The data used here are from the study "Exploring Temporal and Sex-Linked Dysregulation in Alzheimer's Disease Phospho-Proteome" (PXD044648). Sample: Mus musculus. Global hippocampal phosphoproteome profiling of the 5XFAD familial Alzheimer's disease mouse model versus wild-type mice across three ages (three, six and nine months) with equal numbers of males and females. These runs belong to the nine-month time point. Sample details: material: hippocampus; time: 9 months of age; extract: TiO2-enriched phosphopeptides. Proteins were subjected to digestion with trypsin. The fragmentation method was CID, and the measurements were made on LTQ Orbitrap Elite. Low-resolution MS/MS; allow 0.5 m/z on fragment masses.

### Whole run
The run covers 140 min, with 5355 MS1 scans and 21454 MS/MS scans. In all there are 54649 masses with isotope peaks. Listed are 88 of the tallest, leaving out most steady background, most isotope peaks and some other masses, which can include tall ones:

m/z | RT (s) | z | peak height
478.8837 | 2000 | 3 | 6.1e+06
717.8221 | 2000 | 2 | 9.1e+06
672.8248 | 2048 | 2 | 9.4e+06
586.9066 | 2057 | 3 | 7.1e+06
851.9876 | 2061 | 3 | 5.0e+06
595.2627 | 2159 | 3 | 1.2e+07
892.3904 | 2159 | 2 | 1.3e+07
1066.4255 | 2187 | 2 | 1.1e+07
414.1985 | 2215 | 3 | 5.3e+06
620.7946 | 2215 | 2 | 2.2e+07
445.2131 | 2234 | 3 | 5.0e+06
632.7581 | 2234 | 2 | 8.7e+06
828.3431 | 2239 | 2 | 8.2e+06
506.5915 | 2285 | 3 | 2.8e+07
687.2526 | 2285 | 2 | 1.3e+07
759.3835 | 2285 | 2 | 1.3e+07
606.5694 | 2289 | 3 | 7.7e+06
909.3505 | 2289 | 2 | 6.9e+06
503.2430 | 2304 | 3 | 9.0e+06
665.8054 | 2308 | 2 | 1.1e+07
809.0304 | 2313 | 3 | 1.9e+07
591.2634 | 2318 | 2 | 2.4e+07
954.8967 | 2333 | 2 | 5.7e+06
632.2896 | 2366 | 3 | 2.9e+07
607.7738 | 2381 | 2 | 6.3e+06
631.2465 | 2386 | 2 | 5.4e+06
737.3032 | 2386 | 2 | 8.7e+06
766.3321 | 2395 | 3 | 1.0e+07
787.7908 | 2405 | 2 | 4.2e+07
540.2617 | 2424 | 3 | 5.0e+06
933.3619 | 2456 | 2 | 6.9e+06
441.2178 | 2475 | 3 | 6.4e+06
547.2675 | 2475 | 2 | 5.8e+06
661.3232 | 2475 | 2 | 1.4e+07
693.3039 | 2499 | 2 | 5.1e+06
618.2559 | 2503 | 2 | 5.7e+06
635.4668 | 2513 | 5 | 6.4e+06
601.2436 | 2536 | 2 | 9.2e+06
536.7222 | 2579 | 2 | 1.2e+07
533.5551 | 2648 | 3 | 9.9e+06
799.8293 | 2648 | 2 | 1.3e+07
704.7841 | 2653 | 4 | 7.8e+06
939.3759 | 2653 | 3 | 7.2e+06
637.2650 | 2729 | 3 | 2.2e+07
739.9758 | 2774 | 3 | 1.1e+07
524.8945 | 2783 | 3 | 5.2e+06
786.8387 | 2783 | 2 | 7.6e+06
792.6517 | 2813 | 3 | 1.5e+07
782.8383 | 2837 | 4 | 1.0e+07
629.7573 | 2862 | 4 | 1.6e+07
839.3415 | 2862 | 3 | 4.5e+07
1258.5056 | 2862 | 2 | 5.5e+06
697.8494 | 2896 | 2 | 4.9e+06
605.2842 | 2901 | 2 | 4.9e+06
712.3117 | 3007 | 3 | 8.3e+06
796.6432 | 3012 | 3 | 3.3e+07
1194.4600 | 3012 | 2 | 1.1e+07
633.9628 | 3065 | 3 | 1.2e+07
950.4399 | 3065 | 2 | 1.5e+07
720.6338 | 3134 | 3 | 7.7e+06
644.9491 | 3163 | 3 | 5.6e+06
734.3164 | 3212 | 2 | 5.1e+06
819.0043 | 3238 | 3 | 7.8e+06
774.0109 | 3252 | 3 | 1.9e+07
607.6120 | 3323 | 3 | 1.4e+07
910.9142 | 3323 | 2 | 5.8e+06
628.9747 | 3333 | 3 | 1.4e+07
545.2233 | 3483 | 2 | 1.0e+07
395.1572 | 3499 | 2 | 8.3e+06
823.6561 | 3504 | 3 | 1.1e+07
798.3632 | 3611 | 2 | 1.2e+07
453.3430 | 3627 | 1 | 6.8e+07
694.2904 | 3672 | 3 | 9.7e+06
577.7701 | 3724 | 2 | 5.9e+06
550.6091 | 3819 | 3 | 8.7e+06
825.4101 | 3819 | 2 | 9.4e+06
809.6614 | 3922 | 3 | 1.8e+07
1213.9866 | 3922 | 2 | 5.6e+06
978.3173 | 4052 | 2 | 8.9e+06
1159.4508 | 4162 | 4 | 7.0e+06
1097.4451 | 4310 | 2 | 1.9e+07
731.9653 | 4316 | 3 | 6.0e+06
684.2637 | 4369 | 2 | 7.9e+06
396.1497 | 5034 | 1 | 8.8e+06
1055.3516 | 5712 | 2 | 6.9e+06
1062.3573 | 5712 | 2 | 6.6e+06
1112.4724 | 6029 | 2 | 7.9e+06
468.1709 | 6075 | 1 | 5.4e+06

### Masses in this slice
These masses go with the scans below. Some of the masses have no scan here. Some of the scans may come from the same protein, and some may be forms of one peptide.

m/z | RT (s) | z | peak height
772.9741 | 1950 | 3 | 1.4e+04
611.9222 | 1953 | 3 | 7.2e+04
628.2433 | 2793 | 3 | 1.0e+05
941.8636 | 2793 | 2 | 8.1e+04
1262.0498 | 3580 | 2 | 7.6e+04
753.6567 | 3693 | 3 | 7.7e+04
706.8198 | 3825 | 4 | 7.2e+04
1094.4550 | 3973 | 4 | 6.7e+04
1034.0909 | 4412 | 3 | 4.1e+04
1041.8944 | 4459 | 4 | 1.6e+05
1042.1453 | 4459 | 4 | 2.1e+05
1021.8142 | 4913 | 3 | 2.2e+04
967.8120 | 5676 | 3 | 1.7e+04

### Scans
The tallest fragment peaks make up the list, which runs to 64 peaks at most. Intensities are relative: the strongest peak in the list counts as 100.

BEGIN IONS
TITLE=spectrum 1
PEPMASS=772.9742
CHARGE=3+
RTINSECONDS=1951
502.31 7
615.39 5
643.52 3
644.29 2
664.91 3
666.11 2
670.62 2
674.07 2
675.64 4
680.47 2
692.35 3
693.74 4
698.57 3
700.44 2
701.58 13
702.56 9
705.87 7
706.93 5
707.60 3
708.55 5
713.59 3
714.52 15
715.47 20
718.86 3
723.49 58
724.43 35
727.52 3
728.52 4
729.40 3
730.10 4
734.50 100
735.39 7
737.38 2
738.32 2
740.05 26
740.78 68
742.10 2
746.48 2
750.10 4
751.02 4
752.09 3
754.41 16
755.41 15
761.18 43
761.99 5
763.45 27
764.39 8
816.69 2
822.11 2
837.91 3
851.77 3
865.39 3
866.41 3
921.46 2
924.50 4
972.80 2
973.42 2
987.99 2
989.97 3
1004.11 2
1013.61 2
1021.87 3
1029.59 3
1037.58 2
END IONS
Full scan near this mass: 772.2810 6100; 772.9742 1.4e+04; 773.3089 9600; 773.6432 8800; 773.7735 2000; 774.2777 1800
Annotated peaks: 615.39 [y5], 701.58 [b13 2+], 740.78 [parent-H3PO4 3+]
Rank 1: ENQSEGKGSDS[Phospho]DSEGDNPEKK, probability 0.50; else ENQSEGKGS[Phospho]DSDSEGDNPEKK, probability 0.30; else ENQSEGKGSDSDS[Phospho]EGDNPEKK, probability 0.10; else ENQS[Phospho]EGKGSDSDSEGDNPEKK, probability 0.10
Too few site-determining ions to place the modification firmly.
Source protein: Vacuolar protein sorting-associated protein 4A (Vps4a, Q8VEJ9)

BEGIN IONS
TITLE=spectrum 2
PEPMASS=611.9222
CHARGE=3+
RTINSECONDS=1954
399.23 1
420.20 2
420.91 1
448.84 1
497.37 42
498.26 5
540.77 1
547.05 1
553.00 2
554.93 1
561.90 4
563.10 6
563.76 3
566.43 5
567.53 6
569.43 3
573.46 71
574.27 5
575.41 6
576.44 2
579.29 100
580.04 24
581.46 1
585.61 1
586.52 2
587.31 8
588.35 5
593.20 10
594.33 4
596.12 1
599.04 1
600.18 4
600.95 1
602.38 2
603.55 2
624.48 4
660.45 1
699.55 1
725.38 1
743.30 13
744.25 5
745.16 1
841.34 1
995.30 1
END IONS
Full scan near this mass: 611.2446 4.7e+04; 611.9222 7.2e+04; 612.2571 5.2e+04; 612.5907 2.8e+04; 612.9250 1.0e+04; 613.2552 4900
Annotated peaks: 497.37 [y9 2+], 624.48 [y11 2+ +S[Phospho]S], 593.20 [y15 3+], 587.31 [b5], 575.41 [y11-H3PO4 2+], 743.30 [b7-H3PO4], 561.90 [b11-H3PO4 2+], 579.29 [parent-H3PO4 3+], 744.25 [b7-H3PO4 iso1]
Rank 1: GREEDS[Phospho]SPGPQSQSHR, probability 0.70; else GREEDSS[Phospho]PGPQSQSHR, probability 0.30
Too few site-determining ions to place the modification firmly.
Source protein: U2 small nuclear ribonucleoprotein auxiliary factor 35 kDa subunit-related protein 2-like (Zrsr2-ps1, Q64707)

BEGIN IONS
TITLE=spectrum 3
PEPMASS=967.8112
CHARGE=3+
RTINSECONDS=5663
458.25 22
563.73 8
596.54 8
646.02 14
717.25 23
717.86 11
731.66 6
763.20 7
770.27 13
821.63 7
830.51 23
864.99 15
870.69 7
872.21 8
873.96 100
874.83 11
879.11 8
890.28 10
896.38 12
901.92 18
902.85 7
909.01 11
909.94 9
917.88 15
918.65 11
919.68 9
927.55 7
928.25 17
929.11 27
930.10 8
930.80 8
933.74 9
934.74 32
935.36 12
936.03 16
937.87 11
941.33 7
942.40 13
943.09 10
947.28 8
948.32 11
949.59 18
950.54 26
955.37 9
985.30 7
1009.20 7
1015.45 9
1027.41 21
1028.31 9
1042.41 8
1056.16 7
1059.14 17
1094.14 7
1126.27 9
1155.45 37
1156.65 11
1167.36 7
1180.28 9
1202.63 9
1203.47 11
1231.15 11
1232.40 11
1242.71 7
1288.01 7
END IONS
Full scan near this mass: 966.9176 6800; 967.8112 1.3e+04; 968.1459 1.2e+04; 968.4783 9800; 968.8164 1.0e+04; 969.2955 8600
Annotated peaks: 1027.41 [y9], 563.73 [y10 2+ +V], 717.25 [y13 2+ +PPL], 830.51 [y15 2+ +PE], 873.96 [y16 2+ +S], 930.80 [y17 2+ +I], 1015.45 [y19 2+ +IG], 1059.14 [y20 2+ +S], 1042.41 [b10], 1155.45 [b11 +I], 937.87 [b18 2+], 934.74 [parent-H3PO4 3+], 1028.31 [y9 iso1], 1156.65 [b11 iso1]
Rank 1: ETEALLQSIGISPEPPLVPTPM[Oxidation]S[Phospho]PSSK, probability 0.40; else ETEALLQSIGISPEPPLVPTPM[Oxidation]SPSS[Phospho]K, probability 0.20; else ETEALLQSIGISPEPPLVPTPM[Oxidation]SPS[Phospho]SK, probability 0.20; else ETEALLQSIGISPEPPLVPT[Phospho]PM[Oxidation]SPSSK, probability 0.10
Too few site-determining ions to place the modification firmly.
Source protein: Cytoplasmic dynein 1 intermediate chain 1 (Dync1i1, O88485)

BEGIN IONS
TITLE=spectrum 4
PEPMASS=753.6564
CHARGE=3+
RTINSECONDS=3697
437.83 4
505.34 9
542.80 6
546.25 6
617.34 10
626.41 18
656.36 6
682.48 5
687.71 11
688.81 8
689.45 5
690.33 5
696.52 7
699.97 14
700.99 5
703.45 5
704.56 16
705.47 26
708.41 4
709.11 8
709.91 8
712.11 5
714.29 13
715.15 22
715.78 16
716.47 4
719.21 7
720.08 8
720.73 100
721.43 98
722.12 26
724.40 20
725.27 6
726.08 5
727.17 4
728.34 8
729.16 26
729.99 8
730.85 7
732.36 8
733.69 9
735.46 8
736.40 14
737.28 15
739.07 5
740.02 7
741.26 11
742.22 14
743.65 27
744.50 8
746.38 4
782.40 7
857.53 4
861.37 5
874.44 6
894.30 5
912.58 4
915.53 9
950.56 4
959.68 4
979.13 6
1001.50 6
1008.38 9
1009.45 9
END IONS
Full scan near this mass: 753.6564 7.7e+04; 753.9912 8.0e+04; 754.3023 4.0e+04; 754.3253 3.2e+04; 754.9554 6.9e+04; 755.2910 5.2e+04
Annotated peaks: 546.25 [y4], 617.34 [y5 +A], 746.38 [y6 +E], 874.44 [y7 +Q], 626.41 [y10 2+ +S[Phospho]PI], 699.97 [y11 2+ +F], 915.53 [y15 2+], 732.36 [b8], 861.37 [b9 +E], 1008.38 [b10 +F], 728.34 [y6-H2O], 714.29 [b8-H2O], 720.73 [parent-H3PO4 3+]
Rank 1: ASVGDSSQEFS[Phospho]PIQEAQQDR, probability 0.99
Source protein: AP-4 complex accessory subunit RUSC2 (Rusc2, Q3V1Z0)

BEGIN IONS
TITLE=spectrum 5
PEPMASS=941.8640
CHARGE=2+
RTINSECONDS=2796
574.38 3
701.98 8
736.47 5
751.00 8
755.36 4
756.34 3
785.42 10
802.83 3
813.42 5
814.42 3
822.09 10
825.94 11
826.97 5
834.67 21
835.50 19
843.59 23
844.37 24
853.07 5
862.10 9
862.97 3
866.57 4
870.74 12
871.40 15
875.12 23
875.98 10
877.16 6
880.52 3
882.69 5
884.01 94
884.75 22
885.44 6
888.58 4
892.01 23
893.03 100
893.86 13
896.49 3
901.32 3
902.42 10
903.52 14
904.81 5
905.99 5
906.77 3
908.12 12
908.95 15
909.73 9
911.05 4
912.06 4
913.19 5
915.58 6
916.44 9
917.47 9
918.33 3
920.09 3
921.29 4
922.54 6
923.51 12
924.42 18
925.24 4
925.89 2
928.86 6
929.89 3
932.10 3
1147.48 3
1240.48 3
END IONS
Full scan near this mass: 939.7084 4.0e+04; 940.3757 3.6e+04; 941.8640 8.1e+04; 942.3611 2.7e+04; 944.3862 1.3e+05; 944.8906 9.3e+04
Annotated peaks: 903.52 [y8], 1147.48 [y10 +ED], 834.67 [y14 2+], 884.75 [y15 2+ +T], 785.42 [y14-H3PO4 2+], 893.03 [parent-H3PO4 2+]
Rank 1: NTS[Phospho]AS[Phospho]DEDERLSVGSR, probability 0.85
Source protein: Isoform 2 of Leucine-rich repeat flightless-interacting protein 1 (Lrrfip1, Q3UZ39-2) (or a close relative)

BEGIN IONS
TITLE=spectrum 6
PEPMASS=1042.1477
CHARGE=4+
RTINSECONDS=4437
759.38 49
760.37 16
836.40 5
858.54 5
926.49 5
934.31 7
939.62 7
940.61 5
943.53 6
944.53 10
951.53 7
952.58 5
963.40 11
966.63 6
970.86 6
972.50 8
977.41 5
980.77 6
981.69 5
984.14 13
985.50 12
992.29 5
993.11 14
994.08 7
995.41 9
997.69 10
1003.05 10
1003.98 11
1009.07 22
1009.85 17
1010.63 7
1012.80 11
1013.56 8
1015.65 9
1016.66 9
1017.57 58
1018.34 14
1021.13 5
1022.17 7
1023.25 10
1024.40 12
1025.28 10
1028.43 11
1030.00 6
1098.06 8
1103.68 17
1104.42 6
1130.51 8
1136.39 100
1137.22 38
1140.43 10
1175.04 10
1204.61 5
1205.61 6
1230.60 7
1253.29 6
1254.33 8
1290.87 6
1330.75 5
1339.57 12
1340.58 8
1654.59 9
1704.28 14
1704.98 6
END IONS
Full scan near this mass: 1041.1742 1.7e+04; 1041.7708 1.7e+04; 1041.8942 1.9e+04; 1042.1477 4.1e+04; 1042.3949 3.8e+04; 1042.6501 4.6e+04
Annotated peaks: 759.38 [y7], 858.54 [y8 +V], 972.50 [y9 +N], 1103.68 [y10 +M], 966.63 [y18 2+], 995.41 [y19 2+ +G], 1204.61 [y22 2+ +DS[Phospho]H], 944.53 [b7], 1098.06 [y21-H3PO4 2+], 926.49 [b7-H2O], 1290.87 [b22-H3PO4 2+], 1140.43 [a9], 1017.57 [parent-H3PO4 4+], 760.37 [y7 iso1]
Rank 1: EETEYEYS[Phospho]GSEEEDDS[Phospho]HGEEGEPSSIMNVPGESTLR at M+1, probability 0.10; else EETEYEYS[Phospho]GSEEEDDSHGEEGEPS[Phospho]SIMNVPGESTLR at M+1, probability 0.05; else EET[Phospho]EYEYSGSEEEDDS[Phospho]HGEEGEPSSIMNVPGESTLR at M+1, probability 0.05; else EET[Phospho]EYEYSGSEEEDDSHGEEGEPS[Phospho]SIMNVPGESTLR at M+1, probability 0.05
Too few site-determining ions to place the modification firmly.
Source protein: Misshapen-like kinase 1 (Mink1, Q9JM52), if the peptide is right

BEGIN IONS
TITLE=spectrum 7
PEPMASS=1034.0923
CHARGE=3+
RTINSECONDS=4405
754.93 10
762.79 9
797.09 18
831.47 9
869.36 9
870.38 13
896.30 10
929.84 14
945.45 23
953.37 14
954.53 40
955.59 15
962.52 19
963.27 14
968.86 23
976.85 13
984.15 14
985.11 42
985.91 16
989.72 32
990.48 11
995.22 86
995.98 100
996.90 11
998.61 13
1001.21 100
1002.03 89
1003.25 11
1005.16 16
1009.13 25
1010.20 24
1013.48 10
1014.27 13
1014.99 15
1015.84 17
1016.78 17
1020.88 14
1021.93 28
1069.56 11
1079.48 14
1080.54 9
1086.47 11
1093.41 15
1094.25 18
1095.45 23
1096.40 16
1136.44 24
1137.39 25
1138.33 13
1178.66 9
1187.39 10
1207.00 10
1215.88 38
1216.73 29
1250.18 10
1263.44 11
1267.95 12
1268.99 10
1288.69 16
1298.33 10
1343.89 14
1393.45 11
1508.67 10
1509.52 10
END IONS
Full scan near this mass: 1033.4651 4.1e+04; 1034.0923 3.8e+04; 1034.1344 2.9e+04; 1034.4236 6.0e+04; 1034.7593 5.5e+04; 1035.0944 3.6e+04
Annotated peaks: 831.47 [y7], 998.61 [y8 +S[Phospho]], 1095.45 [y9 +P], 797.09 [y14 2+], 995.98 [y28 3+], 1508.67 [b15], 754.93 [b15 2+], 869.36 [b18 2+ +GGD], 1298.33 [b25 2+], 954.53 [b20-H3PO4 2+], 1086.47 [b22-H3PO4 2+], 1001.21 [parent-H3PO4 3+], 1096.40 [y9 iso1], 1509.52 [b15 iso1]
Rank 1: DMPHPLAGSSSEEAVGGDST[Phospho]PS[Phospho]PDLLM[Oxidation]AR, probability 0.45; else DMPHPLAGSSSEEAVGGDS[Phospho]TPS[Phospho]PDLLM[Oxidation]AR, probability 0.40
Too few site-determining ions to place the modification firmly.
Source protein: Sorting nexin-30 (Snx30, Q8CE50)

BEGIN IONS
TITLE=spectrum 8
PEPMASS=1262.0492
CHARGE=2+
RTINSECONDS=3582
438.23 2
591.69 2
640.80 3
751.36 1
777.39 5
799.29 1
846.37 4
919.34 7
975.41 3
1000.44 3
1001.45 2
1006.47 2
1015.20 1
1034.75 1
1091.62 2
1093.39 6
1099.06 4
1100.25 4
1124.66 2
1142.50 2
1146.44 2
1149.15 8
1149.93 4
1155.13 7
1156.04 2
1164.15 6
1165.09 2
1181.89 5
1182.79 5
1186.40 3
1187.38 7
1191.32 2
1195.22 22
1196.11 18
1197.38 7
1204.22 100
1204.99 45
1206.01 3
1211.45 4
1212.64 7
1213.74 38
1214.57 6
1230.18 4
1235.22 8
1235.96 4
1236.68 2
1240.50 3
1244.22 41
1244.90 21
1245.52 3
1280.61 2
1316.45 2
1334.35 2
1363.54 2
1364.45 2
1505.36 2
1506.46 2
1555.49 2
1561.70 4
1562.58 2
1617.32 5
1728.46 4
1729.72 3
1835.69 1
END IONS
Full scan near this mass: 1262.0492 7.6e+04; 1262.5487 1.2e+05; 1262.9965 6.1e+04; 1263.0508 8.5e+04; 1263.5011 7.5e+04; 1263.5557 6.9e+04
Annotated peaks: 1099.06 [y10], 1728.46 [y15], 1197.38 [y21 2+], 1505.36 [b13-H2O], 1506.46 [b13-NH3], 1100.25 [y10 iso1]
Rank 1: EPTKPLES[Phospho]PTS[Phospho]PVSNETTSSFK, probability 0.70; else EPTKPLES[Phospho]PT[Phospho]SPVSNETTSSFK, probability 0.10
Too few site-determining ions to place the modification firmly.
Source protein: A-kinase anchor protein 12 (Akap12, Q9WTQ5), if the peptide is right

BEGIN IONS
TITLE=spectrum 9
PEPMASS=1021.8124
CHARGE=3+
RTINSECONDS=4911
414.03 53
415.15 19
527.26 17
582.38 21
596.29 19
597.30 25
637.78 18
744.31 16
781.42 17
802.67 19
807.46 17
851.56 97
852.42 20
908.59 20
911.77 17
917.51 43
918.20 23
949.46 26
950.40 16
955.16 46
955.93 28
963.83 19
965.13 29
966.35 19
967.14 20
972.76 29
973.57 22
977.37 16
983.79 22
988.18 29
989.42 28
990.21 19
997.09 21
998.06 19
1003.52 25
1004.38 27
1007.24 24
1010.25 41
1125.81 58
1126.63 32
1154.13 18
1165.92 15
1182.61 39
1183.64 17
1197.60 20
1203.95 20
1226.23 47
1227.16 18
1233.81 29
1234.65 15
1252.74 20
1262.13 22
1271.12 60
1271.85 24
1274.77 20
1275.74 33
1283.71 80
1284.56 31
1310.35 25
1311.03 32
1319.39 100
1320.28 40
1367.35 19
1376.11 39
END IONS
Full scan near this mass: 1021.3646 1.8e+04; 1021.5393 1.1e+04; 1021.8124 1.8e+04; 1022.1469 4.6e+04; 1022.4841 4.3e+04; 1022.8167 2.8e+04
Annotated peaks: 582.38 [y10 2+], 851.56 [y15 2+], 965.13 [y17 2+ +NL], 1125.81 [y20 2+ +GYT], 1182.61 [y21 2+ +N], 1226.23 [y22 2+ +S], 1283.71 [y23 2+ +D], 1319.39 [y24 2+ +A], 1376.11 [y25 2+ +L], 917.51 [y25 3+], 955.16 [y26 3+ +L], 744.31 [y7-H3PO4], 802.67 [y15-H3PO4 2+ or y14 2+]
Rank 1: SLLLADSNGYTNLPDVVQPSHS[Phospho]PTENSK, probability 0.55; else SLLLADSNGYTNLPDVVQPSHSPTENS[Phospho]K, probability 0.15; else SLLLADSNGYTNLPDVVQPS[Phospho]HSPTENSK, probability 0.15; else SLLLADSNGYTNLPDVVQPSHSPT[Phospho]ENSK, probability 0.05
Too few site-determining ions to place the modification firmly.
Source protein: Misshapen-like kinase 1 (Mink1, Q9JM52)

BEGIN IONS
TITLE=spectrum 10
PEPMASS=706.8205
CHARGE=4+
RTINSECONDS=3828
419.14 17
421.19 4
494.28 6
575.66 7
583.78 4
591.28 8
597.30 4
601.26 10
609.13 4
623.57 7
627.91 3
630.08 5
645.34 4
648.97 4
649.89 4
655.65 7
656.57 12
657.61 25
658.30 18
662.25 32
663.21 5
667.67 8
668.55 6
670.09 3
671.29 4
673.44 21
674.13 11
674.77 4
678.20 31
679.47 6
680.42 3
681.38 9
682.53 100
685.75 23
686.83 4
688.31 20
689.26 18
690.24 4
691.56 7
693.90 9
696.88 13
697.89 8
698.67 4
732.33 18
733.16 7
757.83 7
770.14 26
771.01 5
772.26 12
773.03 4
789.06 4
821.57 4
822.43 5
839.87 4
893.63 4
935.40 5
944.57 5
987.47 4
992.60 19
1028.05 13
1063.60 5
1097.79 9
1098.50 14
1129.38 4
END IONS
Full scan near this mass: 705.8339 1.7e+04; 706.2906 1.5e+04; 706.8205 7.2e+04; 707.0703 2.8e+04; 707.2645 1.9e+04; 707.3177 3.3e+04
Annotated peaks: 419.14 [y4], 757.83 [y14 2+], 822.43 [y15 2+ +E], 944.57 [y17 2+ +DE], 992.60 [b17 2+], 662.25 [b17 3+], 1028.05 [b18 2+ +A], 685.75 [b18 3+], 1063.60 [b19 2+ +A], 601.26 [y6-H3PO4], 987.47 [y10-H3PO4], 494.28 [y10-H3PO4 2+], 673.44 [y13-H3PO4 2+ or y19-H3PO4 3+], 681.38 [y6-H2O or a6], 770.14 [y7 or b21-H3PO4 3+], 682.53 [parent-H3PO4 4+]
Rank 1: LPVHVYEVDEEADKDEDAAS[Phospho]LGSQK, probability 0.80; else LPVHVYEVDEEADKDEDAASLGS[Phospho]QK, probability 0.20
Too few site-determining ions to place the modification firmly.
Source protein: Dedicator of cytokinesis protein 9 (Dock9, Q8BIK4)

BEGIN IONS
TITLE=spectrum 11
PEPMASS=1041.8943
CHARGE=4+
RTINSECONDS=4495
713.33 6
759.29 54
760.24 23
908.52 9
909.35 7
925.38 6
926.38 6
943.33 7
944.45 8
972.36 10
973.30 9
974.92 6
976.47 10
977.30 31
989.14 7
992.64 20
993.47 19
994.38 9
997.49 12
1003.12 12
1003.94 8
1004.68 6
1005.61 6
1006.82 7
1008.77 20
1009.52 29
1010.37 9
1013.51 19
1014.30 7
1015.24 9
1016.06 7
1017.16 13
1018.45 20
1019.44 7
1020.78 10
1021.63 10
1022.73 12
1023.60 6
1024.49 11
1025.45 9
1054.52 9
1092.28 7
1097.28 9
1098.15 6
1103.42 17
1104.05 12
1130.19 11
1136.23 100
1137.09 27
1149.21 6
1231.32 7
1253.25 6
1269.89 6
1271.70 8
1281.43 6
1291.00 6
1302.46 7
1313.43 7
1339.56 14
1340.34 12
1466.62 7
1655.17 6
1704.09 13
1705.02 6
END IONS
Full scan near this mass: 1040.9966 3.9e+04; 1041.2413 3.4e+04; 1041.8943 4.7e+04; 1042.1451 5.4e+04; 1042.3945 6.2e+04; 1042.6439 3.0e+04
Annotated peaks: 759.29 [y7], 972.36 [y9 +NV], 1103.42 [y10 +M], 944.45 [b7], 1008.77 [b17 2+], 1253.25 [y23-H3PO4 2+], 997.49 [y18-H3PO4 2+ or y26 3+], 760.24 [y7 iso1]
Rank 1: EETEYEYSGSEEEDDSHGEEGEPS[Phospho]S[Phospho]IMNVPGESTLR, probability 0.10; else EETEYEYSGS[Phospho]EEEDDSHGEEGEPS[Phospho]SIMNVPGESTLR, probability 0.05; else EETEYEYSGS[Phospho]EEEDDSHGEEGEPSS[Phospho]IMNVPGESTLR, probability 0.05; else EETEYEYSGS[Phospho]EEEDDS[Phospho]HGEEGEPSSIMNVPGESTLR, probability 0.05
Too few site-determining ions to place the modification firmly.
Source protein: Misshapen-like kinase 1 (Mink1, Q9JM52), if the peptide is right

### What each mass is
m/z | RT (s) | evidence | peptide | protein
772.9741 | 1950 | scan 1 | ENQSEGKGSDS[Phospho]DSEGDNPEKK (site uncertain) | Vps4a
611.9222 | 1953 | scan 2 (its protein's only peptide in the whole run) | GREEDS[Phospho]SPGPQSQSHR (site uncertain) | Zrsr2-ps1 (rests on one peptide)
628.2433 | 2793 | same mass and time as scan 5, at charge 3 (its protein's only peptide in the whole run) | NTS[Phospho]AS[Phospho]DEDERLSVGSR | Lrrfip1 (or a close relative) (rests on one peptide)
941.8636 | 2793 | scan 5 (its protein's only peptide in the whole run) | NTS[Phospho]AS[Phospho]DEDERLSVGSR | Lrrfip1 (or a close relative) (rests on one peptide)
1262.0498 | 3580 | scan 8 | EPTKPLES[Phospho]PTS[Phospho]PVSNETTSSFK (uncertain) | Akap12, if the peptide is right
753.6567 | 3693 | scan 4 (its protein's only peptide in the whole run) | ASVGDSSQEFS[Phospho]PIQEAQQDR | Rusc2 (rests on one peptide)
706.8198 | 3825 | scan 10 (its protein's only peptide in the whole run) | LPVHVYEVDEEADKDEDAAS[Phospho]LGSQK (site uncertain) | Dock9 (rests on one peptide)
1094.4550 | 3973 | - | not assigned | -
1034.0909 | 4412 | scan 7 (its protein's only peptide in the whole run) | DMPHPLAGSSSEEAVGGDST[Phospho]PS[Phospho]PDLLM[Oxidation]AR (site uncertain) | Snx30 (rests on one peptide)
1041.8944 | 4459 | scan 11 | EETEYEYSGSEEEDDSHGEEGEPS[Phospho]S[Phospho]IMNVPGESTLR (only a guess) | Mink1, if the peptide is right
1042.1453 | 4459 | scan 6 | EETEYEYS[Phospho]GSEEEDDS[Phospho]HGEEGEPSSIMNVPGESTLR at M+1 (only a guess) | Mink1, if the peptide is right
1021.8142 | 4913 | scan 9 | SLLLADSNGYTNLPDVVQPSHS[Phospho]PTENSK (site uncertain) | Mink1
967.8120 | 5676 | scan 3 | ETEALLQSIGISPEPPLVPTPM[Oxidation]S[Phospho]PSSK (site uncertain) | Dync1i1